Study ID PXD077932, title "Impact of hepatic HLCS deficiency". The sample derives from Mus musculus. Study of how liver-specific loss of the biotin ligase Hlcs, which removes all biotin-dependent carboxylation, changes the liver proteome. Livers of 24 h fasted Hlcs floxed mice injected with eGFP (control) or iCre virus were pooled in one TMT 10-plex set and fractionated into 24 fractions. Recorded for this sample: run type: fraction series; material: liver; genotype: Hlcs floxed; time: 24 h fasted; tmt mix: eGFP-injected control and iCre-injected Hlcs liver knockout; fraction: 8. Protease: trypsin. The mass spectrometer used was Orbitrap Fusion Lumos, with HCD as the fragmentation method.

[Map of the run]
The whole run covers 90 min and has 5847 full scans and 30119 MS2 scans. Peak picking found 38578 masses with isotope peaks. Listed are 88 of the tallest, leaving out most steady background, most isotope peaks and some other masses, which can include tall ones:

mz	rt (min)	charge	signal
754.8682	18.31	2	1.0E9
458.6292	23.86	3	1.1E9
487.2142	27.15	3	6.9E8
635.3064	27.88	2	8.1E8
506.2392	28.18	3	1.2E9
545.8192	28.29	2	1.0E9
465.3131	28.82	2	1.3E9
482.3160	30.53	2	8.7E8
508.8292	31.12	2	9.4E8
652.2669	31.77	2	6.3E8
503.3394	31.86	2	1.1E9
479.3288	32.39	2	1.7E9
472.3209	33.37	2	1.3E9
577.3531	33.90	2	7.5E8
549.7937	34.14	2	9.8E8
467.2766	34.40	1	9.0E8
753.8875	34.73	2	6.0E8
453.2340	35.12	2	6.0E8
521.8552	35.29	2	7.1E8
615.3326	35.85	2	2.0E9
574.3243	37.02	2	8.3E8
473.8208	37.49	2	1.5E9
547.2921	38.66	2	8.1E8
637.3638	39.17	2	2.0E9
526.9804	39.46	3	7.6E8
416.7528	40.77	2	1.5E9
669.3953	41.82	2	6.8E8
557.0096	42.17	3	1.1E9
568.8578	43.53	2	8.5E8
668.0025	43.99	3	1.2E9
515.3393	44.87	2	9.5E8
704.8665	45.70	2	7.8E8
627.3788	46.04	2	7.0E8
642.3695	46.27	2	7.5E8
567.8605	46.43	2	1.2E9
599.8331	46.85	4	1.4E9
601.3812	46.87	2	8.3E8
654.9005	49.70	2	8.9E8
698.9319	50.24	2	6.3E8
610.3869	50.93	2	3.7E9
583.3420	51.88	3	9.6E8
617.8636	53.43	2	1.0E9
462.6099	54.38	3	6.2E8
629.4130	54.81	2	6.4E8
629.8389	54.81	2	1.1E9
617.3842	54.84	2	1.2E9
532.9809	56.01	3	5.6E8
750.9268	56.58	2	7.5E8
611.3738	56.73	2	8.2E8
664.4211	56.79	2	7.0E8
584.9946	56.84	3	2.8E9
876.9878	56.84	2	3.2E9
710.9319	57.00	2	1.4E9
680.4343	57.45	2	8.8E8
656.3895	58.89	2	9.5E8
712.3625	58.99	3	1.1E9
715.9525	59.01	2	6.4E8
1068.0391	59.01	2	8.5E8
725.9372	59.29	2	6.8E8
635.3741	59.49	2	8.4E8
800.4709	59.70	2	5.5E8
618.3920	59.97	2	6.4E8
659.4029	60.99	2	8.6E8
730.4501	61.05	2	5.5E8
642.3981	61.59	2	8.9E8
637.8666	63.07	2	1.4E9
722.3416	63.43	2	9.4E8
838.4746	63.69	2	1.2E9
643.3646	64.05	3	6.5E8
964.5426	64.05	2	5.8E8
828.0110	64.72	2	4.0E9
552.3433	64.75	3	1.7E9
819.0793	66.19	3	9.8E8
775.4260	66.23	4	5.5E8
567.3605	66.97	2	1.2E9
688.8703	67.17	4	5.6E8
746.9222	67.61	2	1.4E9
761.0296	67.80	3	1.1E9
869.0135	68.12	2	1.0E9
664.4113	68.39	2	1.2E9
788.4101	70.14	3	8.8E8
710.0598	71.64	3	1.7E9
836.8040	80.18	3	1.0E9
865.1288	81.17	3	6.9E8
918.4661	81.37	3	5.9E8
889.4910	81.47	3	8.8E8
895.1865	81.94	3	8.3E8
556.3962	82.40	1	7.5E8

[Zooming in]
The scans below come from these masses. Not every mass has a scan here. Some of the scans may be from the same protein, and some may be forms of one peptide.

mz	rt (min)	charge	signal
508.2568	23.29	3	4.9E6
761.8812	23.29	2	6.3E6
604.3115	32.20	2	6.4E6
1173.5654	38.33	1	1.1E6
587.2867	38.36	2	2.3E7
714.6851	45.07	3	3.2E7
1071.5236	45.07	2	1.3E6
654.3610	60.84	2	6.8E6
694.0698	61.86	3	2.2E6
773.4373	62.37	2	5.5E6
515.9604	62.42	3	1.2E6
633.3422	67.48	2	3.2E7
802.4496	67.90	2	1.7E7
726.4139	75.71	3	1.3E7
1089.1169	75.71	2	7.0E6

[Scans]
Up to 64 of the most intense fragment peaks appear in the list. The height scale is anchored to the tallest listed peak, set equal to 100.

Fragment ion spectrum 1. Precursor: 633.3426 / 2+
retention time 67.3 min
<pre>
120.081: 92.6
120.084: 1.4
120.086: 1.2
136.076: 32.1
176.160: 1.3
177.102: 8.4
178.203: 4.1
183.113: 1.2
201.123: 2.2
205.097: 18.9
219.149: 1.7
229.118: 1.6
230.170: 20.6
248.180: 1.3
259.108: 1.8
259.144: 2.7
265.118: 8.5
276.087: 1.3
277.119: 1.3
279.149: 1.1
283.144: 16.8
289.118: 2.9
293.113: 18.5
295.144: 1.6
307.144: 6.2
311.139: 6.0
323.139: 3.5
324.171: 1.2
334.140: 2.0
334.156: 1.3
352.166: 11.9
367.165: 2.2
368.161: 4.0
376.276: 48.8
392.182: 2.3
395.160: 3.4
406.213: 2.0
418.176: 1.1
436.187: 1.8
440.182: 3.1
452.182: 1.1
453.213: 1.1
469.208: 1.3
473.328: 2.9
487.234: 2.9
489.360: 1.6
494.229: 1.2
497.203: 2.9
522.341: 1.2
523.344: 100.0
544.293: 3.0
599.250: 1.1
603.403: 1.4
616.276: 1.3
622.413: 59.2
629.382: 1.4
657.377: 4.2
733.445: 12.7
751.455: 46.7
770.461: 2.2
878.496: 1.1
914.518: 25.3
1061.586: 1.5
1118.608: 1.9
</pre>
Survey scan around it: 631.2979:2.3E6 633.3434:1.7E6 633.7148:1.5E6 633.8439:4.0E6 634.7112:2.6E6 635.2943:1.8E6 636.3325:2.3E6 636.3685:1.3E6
Likeliest peptide: FGFYEVFK(tmt) [secure]
From: Solute carrier family 25 member 3 (Slc25a3, Q8VEM8)
Fragment assignments: 120.081 = imm. F, 136.076 = imm. Y, 177.102 = a2, 201.123 = internal EV-28, 205.097 = b2, 229.118 = internal EV, 230.170 = tag ion, 265.118 = internal YE-28, 283.144 = internal FY-28, 293.113 = internal YE, 311.139 = internal FY, 324.171 = a3, 334.156 = b3-18, 352.166 = b3, 368.161 = internal GFY, 376.276 = y1, 392.182 = internal YEV, 440.182 = internal FYE, 497.203 = internal GFYE, 523.344 = y2, 622.413 = y3, 733.445 = y4-18, 751.455 = y4, 914.518 = y5, 1061.586 = y6, 1118.608 = y7

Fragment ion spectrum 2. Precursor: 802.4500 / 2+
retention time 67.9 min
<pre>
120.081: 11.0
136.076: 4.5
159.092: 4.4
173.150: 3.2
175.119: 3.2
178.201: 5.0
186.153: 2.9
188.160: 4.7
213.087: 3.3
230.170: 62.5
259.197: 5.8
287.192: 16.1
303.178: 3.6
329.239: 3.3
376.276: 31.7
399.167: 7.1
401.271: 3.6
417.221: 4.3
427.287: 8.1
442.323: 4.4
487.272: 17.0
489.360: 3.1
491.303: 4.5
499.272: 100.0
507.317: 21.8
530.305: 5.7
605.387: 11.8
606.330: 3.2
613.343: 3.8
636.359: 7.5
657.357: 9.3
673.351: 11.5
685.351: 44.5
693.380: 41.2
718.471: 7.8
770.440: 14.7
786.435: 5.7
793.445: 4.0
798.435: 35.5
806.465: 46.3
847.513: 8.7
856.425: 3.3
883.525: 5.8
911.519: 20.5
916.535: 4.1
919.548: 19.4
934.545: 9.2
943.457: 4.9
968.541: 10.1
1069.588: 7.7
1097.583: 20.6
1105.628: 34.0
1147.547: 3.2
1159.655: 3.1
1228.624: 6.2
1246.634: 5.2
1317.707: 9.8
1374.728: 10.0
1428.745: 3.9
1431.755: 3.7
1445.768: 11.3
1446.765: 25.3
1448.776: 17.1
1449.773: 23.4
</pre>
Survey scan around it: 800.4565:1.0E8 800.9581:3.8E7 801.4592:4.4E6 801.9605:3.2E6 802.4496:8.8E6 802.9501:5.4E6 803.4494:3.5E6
Likeliest peptide: (tmt)-GPDWILGEMK(tmt) [secure]
From: NADH dehydrogenase [ubiquinone] flavoprotein 1, mitochondrial (Ndufv1, Q91YT0)
Fragment assignments: 159.092 = imm. W, 213.087 = internal PD, 230.170 = tag ion, 259.197 = a1, 287.192 = b1, 376.276 = y1, 399.167 = internal PDW, 499.272 = b3, 507.317 = y2, 636.359 = y3, 657.357 = a4, 685.351 = b4, 693.380 = y4, 770.440 = a5, 793.445 = precursor-18^2+, 798.435 = b5, 806.465 = y5, 883.525 = a6, 911.519 = b6, 919.548 = y6, 968.541 = b7, 1069.588 = a8, 1097.583 = b8, 1105.628 = y7, 1228.624 = b9, 1317.707 = y9

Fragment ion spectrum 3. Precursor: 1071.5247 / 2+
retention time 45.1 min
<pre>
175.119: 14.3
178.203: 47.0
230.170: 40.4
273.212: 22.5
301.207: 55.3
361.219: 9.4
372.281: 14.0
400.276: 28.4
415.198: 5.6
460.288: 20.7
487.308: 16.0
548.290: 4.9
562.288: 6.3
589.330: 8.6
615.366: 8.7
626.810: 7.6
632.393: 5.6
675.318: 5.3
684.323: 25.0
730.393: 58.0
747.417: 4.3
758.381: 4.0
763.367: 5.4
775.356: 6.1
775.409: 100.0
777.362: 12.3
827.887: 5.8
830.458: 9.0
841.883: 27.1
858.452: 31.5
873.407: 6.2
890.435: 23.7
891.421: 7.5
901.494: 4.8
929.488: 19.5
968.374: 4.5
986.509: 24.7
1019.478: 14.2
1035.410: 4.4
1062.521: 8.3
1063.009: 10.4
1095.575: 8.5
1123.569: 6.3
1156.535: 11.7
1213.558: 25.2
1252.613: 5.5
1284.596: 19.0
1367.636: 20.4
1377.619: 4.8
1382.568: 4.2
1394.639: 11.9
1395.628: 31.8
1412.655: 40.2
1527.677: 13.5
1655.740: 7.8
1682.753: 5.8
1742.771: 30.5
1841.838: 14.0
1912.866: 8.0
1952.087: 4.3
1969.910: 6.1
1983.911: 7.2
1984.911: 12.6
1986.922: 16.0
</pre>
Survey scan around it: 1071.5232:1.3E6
Likeliest peptide: (tmt)-AVSQDQAGHEDWEVVSR [secure]
From: Starch-binding domain-containing protein 1 (Stbd1, Q8C7E7)
Fragment assignments: 175.119 = y1, 230.170 = tag ion, 273.212 = a1, 301.207 = b1, 361.219 = y3, 372.281 = a2, 400.276 = b2, 415.198 = internal WEV, 460.288 = y4, 487.308 = b3, 562.288 = b9^2+, 589.330 = y5, 615.366 = b4, 626.810 = b10^2+, 675.318 = b11-18^2+, 684.323 = b11^2+, 730.393 = b5, 758.381 = y6-17, 775.409 = y6, 777.362 = b12^2+, 830.458 = a6, 841.883 = b13^2+, 858.452 = b6, 873.407 = y7-17, 890.435 = y7, 891.421 = b14^2+, 901.494 = a7, 929.488 = b7, 986.509 = b8, 1019.478 = y8, 1062.521 = precursor-18^2+, 1063.009 = precursor-17^2+, 1095.575 = a9, 1123.569 = b9, 1156.535 = y9, 1213.558 = y10, 1252.613 = b10, 1284.596 = y11, 1367.636 = b11, 1394.639 = y12-18, 1395.628 = y12-17, 1412.655 = y12, 1527.677 = y13, 1655.740 = y14, 1682.753 = b13, 1742.771 = y15, 1841.838 = y16

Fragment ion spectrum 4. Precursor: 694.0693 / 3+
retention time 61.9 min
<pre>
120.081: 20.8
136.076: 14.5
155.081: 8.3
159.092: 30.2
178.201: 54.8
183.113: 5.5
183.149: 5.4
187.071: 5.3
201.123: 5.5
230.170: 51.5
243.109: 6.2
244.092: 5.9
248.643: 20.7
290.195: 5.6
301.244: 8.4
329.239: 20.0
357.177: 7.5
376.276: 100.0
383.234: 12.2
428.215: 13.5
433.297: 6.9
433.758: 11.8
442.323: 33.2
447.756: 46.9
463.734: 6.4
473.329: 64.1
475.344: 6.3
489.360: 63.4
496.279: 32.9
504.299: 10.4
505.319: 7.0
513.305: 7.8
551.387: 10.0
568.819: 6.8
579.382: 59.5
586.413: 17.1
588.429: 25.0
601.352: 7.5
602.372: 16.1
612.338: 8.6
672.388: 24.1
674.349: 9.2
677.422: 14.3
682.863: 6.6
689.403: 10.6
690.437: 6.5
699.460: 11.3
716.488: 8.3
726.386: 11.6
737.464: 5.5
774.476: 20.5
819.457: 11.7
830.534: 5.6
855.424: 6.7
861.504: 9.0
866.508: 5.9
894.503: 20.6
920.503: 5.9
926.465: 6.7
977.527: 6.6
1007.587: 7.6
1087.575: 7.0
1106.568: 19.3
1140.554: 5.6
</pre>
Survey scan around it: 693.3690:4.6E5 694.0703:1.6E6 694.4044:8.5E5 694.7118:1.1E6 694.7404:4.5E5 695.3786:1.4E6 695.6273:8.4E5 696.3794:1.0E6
Likeliest peptide: (tmt)-VIHWELENNQVLK(tmt) [secure]
From: Elongator complex protein 2 (Elp2, Q91WG4)
Fragment assignments: 159.092 = imm. W, 230.170 = tag ion, 243.109 = internal NQ, 244.092 = internal EN, 290.195 = b3^2+, 301.244 = a1, 329.239 = b1, 357.177 = internal LEN, 376.276 = y1, 383.234 = b4^2+, 442.323 = b2, 447.756 = b5^2+, 489.360 = y2, 504.299 = b6^2+, 551.387 = a3, 568.819 = b7^2+, 579.382 = b3, 588.429 = y3, 674.349 = b9-17^2+, 682.863 = b9^2+, 699.460 = y4-17, 716.488 = y4, 830.534 = y5, 866.508 = a5, 894.503 = b5, 1007.587 = b6
Probably mixed in: (tmt)-VTNGAFTGEISPGMIK(tmt), charge 3, m/z 694.06; its peaks: 601.352 = b4, 672.388 = b5, 677.422 = y4, 774.476 = y5, 819.457 = b6, 861.504 = y6, 920.503 = b7, 977.527 = b8, 1106.568 = b9

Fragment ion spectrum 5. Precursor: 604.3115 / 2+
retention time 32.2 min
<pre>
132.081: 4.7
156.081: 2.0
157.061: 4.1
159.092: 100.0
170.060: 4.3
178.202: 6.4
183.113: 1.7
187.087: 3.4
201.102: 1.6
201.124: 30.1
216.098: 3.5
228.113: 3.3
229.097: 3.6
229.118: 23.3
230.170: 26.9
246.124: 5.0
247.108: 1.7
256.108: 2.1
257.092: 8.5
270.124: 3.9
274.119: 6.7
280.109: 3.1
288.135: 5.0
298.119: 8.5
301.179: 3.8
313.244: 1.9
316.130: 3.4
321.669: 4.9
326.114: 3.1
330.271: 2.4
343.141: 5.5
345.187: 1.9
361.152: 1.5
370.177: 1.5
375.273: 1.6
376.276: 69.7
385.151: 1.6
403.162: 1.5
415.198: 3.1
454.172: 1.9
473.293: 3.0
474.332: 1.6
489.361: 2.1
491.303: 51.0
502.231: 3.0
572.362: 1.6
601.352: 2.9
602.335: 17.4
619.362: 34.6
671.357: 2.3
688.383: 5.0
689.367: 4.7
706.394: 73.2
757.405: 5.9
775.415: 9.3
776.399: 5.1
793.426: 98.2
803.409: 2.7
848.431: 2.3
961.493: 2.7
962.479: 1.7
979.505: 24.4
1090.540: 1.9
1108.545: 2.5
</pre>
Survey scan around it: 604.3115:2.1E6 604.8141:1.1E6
Likeliest peptide: VEWSSQDK(tmt) [secure]
From: Protein-glucosylgalactosylhydroxylysine glucosidase (Pgghg, Q8BP56)
Fragment assignments: 159.092 = imm. W, 201.124 = a2, 216.098 = internal SQ, 229.118 = b2, 230.170 = tag ion, 246.124 = internal WS-28, 256.108 = internal WS-18, 274.119 = internal WS, 288.135 = internal EW-28, 298.119 = internal EW-18, 316.130 = internal EW, 343.141 = internal WSS-18, 345.187 = y4-17^2+, 361.152 = internal WSS, 376.276 = y1, 385.151 = internal EWS-18, 403.162 = internal EWS, 415.198 = b3, 473.293 = y2-18, 491.303 = y2, 502.231 = b4, 601.352 = y3-18, 602.335 = y3-17, 619.362 = y3, 688.383 = y4-18, 689.367 = y4-17, 706.394 = y4, 775.415 = y5-18, 776.399 = y5-17, 793.426 = y5, 961.493 = y6-18, 962.479 = y6-17, 979.505 = y6, 1090.540 = y7-18, 1108.545 = y7

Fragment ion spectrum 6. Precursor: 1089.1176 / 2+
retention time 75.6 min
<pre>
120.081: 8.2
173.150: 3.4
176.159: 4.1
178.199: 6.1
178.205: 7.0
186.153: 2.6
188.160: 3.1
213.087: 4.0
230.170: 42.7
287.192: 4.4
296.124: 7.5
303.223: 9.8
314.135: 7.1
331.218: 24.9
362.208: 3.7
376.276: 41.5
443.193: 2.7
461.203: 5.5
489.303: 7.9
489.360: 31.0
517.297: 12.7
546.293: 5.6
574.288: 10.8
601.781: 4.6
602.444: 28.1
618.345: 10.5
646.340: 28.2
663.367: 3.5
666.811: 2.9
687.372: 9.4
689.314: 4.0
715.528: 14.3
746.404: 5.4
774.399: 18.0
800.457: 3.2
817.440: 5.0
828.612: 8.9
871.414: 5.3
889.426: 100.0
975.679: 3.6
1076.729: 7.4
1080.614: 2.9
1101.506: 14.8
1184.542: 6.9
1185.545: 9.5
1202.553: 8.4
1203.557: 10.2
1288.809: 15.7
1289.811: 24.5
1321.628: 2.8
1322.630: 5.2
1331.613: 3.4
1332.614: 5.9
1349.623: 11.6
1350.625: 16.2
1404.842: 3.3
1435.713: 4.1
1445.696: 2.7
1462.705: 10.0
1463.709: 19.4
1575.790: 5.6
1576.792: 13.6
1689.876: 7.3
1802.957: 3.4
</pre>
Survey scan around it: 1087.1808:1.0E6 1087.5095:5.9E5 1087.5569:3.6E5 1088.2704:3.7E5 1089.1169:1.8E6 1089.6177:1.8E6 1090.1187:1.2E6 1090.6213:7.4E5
Likeliest peptide: (tmt)-TWEQDPDTFLIIIK(tmt) [secure]
From: 3-hydroxyisobutyryl-CoA hydrolase, mitochondrial (Hibch, Q8QZS1)
Fragment assignments: 120.081 = imm. F, 213.087 = internal DP, 230.170 = tag ion, 296.124 = internal PDT-18, 303.223 = a1, 314.135 = internal PDT, 331.218 = b1, 362.208 = internal TFL, 376.276 = y1, 461.203 = internal PDTF, 489.303 = a2, 489.360 = y2, 517.297 = b2, 574.288 = internal PDTFL, 602.444 = y3, 618.345 = a3, 646.340 = b3, 687.372 = internal PDTFLI, 715.528 = y4, 746.404 = a4, 774.399 = b4, 828.612 = y5, 871.414 = b5-18, 889.426 = b5, 975.679 = y6, 1076.729 = y7, 1101.506 = b7, 1184.542 = b8-18, 1185.545 = b8-18 M+1, 1202.553 = b8, 1203.557 = b8 M+1, 1288.809 = y9, 1289.811 = y9 M+1, 1321.628 = a9, 1331.613 = b9-18, 1349.623 = b9, 1350.625 = b9 M+1, 1462.705 = b10, 1575.790 = b11

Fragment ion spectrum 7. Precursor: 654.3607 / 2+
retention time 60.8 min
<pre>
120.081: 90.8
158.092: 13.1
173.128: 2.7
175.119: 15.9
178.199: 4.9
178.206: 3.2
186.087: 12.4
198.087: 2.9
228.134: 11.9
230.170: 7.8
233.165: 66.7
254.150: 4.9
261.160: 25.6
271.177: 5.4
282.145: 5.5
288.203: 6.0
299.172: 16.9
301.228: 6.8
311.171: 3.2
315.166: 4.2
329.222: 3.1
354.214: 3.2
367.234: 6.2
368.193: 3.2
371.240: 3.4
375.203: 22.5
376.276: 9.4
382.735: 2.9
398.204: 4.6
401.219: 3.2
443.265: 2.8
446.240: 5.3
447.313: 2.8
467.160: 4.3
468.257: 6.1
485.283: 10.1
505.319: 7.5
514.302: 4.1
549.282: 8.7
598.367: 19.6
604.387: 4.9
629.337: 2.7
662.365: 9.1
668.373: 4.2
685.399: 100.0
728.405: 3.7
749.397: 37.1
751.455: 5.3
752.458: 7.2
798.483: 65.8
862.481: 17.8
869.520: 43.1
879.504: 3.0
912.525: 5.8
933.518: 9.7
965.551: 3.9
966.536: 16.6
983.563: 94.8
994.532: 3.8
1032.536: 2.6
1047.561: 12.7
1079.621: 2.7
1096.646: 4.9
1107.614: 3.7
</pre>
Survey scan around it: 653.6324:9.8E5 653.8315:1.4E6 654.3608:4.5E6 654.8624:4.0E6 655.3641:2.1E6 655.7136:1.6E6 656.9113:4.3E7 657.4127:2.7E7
Likeliest peptide: FLNALSLNM(ox)IR [secure]
From: 3-hydroxyisobutyryl-CoA hydrolase, mitochondrial (Hibch, Q8QZS1)
Fragment assignments: 120.081 = imm. F, 158.092 = y1-17, 175.119 = y1, 233.165 = a2, 261.160 = b2, 271.177 = y2-17, 288.203 = y2, 299.172 = internal LNA, 315.166 = internal SLN, 371.240 = y3-64, 375.203 = b3, 446.240 = b4, 485.283 = y4-64, 549.282 = y4, 598.367 = y5-64, 662.365 = y5, 685.399 = y6-64, 749.397 = y6, 798.483 = y7-64, 862.481 = y7, 869.520 = y8-64, 933.518 = y8, 983.563 = y9-64, 1047.561 = y9, 1096.646 = y10-64

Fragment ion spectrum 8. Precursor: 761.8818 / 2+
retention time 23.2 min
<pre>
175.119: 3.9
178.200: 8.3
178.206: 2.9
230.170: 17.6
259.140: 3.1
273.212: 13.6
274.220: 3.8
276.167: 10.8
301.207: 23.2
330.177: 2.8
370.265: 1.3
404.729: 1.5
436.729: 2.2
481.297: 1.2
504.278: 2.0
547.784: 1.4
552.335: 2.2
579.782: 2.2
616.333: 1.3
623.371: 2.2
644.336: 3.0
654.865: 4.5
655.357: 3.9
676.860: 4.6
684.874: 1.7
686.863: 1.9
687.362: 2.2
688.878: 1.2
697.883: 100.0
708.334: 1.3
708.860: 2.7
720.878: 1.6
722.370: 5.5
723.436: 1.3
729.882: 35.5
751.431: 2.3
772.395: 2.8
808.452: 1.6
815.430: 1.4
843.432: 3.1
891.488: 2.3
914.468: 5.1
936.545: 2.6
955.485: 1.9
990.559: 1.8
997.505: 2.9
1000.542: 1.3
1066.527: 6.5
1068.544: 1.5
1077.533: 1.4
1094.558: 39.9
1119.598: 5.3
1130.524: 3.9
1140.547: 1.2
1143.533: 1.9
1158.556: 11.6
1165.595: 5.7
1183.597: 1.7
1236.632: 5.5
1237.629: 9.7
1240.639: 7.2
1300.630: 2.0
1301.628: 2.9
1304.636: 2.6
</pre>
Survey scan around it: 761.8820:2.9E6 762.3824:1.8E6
Likeliest peptide: (tmt)-APM(ox)AAQGM(ox)VETR [secure]
From: Guanine nucleotide-binding protein subunit alpha-13 (Gna13, P27601)
Fragment assignments: 175.119 = y1, 230.170 = tag ion, 259.140 = y2-17, 273.212 = a1, 276.167 = y2, 301.207 = b1, 370.265 = a2, 481.297 = b3-64, 504.278 = y4, 552.335 = b4-64, 616.333 = b4, 623.371 = b5-64, 644.336 = y6-64, 708.334 = y6, 729.882 = precursor-64^2+, 751.431 = b6-64, 772.395 = y7-64, 808.452 = b7-64, 815.430 = b6, 843.432 = y8-64, 914.468 = y9-64, 955.485 = b8-64, 1158.556 = y11-64, 1183.597 = b10-64

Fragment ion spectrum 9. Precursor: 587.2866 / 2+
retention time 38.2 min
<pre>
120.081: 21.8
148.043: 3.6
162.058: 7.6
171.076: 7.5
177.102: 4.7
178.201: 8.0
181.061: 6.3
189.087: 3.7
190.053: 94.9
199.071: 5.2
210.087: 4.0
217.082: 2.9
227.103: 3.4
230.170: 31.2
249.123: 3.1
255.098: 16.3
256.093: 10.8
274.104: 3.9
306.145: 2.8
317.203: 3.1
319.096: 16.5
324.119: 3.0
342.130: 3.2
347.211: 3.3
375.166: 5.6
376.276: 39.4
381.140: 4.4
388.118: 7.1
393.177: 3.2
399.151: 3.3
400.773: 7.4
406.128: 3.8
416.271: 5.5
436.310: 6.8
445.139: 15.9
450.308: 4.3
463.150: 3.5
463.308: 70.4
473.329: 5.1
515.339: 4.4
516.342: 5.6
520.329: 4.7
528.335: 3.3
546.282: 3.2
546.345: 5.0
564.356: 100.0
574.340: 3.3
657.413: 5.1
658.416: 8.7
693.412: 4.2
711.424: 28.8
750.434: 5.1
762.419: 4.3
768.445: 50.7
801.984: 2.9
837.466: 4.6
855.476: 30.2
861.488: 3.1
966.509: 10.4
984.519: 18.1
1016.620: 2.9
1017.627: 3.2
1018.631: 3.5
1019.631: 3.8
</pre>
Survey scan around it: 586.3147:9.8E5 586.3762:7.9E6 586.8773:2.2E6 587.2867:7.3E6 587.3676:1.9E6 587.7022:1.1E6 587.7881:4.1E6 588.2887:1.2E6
Likeliest peptide: (ac)-M(ox)ESGFTSK(tmt) [secure]
From: Nicotinamide N-methyltransferase (Nnmt, O55239)
Fragment assignments: 120.081 = imm. F, 162.058 = a1, 171.076 = internal TS-18, 189.087 = internal TS, 190.053 = b1, 199.071 = internal ES-18, 217.082 = internal ES, 230.170 = tag ion, 249.123 = internal FT, 255.098 = b2-64, 256.093 = internal ESG-18, 274.104 = internal ESG, 306.145 = internal GFT, 319.096 = b2, 342.130 = b3-64, 347.211 = y4-18^2+, 376.276 = y1, 388.118 = b3-18, 393.177 = internal SGFT, 399.151 = b4-64, 406.128 = b3, 445.139 = b4-18, 463.150 = b4, 463.308 = y2, 546.345 = y3-18, 564.356 = y3, 693.412 = y4-18, 711.424 = y4, 750.434 = y5-18, 768.445 = y5, 837.466 = y6-18, 855.476 = y6, 966.509 = y7-18, 984.519 = y7

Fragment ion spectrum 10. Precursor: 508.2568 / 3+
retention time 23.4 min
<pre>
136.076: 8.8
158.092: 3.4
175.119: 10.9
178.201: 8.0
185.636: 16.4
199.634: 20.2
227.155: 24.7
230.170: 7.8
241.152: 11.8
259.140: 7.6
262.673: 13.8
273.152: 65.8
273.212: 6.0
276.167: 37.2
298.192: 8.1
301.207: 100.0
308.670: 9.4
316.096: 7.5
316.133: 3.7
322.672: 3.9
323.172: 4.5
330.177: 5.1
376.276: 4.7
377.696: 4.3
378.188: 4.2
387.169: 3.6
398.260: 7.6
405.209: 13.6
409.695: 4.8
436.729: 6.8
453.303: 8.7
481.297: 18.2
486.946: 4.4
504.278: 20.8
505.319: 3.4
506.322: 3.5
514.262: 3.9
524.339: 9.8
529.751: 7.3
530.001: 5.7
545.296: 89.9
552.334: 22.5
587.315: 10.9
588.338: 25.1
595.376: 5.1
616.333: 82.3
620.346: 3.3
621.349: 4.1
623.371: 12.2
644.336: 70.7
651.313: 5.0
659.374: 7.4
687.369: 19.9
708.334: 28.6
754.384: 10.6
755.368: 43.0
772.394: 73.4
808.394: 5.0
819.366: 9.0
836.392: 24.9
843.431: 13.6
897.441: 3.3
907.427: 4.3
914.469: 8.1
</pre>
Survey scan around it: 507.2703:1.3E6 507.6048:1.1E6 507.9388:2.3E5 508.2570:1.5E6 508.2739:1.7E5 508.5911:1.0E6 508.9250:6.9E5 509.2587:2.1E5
Same neutral mass as scan 8, in a different charge state and at about the same time. Recurring here: scan 8's b1, b4, y1, y2, y4 and y6.
Likeliest peptide: (tmt)-APM(ox)AAQGM(ox)VETR [secure]
From: Guanine nucleotide-binding protein subunit alpha-13 (Gna13, P27601)
Fragment assignments: 158.092 = y1-17, 175.119 = y1, 230.170 = tag ion, 259.140 = y2-17, 273.212 = a1, 276.167 = y2, 301.207 = b1, 316.133 = internal PM(ox)A, 387.169 = internal PM(ox)AA, 398.260 = b2, 405.209 = y3, 409.695 = y7-18^2+, 481.297 = b3-64, 504.278 = y4, 545.296 = b3, 552.334 = b4-64, 587.315 = y5-64, 588.338 = a4, 616.333 = b4, 623.371 = b5-64, 644.336 = y6-64, 651.313 = y5, 659.374 = a5, 687.369 = b5, 708.334 = y6, 772.394 = y7-64, 819.366 = y7-17, 836.392 = y7, 843.431 = y8-64, 907.427 = y8, 914.469 = y9-64

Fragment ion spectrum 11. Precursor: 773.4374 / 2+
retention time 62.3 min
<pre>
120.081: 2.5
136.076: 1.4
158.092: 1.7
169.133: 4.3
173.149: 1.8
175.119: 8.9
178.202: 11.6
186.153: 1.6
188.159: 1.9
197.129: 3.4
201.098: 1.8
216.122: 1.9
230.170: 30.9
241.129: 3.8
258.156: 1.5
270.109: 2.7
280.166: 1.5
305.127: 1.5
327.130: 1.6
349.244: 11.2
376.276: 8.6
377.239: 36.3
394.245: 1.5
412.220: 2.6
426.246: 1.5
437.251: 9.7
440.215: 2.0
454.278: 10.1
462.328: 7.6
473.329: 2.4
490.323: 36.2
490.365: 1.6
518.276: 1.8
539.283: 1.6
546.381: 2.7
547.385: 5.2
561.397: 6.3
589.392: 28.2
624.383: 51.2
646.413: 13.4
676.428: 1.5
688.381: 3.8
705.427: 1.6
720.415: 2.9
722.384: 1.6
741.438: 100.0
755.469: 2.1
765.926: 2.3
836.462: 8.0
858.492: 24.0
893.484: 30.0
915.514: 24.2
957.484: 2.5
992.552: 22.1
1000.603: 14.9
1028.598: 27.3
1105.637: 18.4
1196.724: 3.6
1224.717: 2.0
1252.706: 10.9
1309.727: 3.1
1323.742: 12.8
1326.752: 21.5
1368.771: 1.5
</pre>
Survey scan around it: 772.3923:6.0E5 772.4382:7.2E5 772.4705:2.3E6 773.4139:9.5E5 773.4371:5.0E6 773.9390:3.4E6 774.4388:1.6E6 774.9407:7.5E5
Likeliest peptide: (tmt)-FLVGPDGIPVM(ox)R [secure]
From: Epididymal secretory glutathione peroxidase (Gpx5, P21765) (or a close relative)
Fragment assignments: 120.081 = imm. F, 158.092 = y1-17, 175.119 = y1, 230.170 = tag ion, 258.156 = y2-64, 270.109 = internal GPD, 305.127 = y2-17, 327.130 = internal GPDG, 349.244 = a1, 377.239 = b1, 454.278 = y4-64, 462.328 = a2, 490.323 = b2, 518.276 = y4, 561.397 = a3, 589.392 = b3, 624.383 = y6-64, 646.413 = b4, 688.381 = y6, 741.438 = precursor-64^2+, 836.462 = y8-64, 858.492 = b6, 893.484 = y9-64, 915.514 = b7, 957.484 = y9, 992.552 = y10-64, 1000.603 = a8, 1028.598 = b8, 1105.637 = y11-64, 1196.724 = a10, 1224.717 = b10

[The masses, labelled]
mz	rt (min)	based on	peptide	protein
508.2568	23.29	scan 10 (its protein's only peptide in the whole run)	(tmt)-APM(ox)AAQGM(ox)VETR	Gna13 (rests on one peptide)
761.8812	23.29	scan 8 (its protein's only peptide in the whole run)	(tmt)-APM(ox)AAQGM(ox)VETR	Gna13 (rests on one peptide)
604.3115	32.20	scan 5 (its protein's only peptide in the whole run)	VEWSSQDK(tmt)	Pgghg (rests on one peptide)
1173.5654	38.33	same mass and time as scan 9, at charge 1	(ac)-M(ox)ESGFTSK(tmt)	Nnmt
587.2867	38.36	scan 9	(ac)-M(ox)ESGFTSK(tmt)	Nnmt
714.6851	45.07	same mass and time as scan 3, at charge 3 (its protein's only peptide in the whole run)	(tmt)-AVSQDQAGHEDWEVVSR	Stbd1 (rests on one peptide)
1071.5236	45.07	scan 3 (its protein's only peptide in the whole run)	(tmt)-AVSQDQAGHEDWEVVSR	Stbd1 (rests on one peptide)
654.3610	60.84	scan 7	FLNALSLNM(ox)IR	Hibch
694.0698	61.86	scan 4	(tmt)-VIHWELENNQVLK(tmt)	Elp2
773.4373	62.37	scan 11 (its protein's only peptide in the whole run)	(tmt)-FLVGPDGIPVM(ox)R	Gpx5 (or a close relative) (rests on one peptide)
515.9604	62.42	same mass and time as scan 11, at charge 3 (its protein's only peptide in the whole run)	(tmt)-FLVGPDGIPVM(ox)R	Gpx5 (or a close relative) (rests on one peptide)
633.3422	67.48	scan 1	FGFYEVFK(tmt)	Slc25a3
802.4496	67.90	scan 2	(tmt)-GPDWILGEMK(tmt)	Ndufv1
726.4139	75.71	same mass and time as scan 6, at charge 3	(tmt)-TWEQDPDTFLIIIK(tmt)	Hibch
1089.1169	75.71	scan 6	(tmt)-TWEQDPDTFLIIIK(tmt)	Hibch

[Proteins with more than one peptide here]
- Scans 6 and 7: 2 peptides of 3-hydroxyisobutyryl-CoA hydrolase, mitochondrial (Hibch, Q8QZS1). These scans cover residues 55-65 and 73-86 of its 385 residues.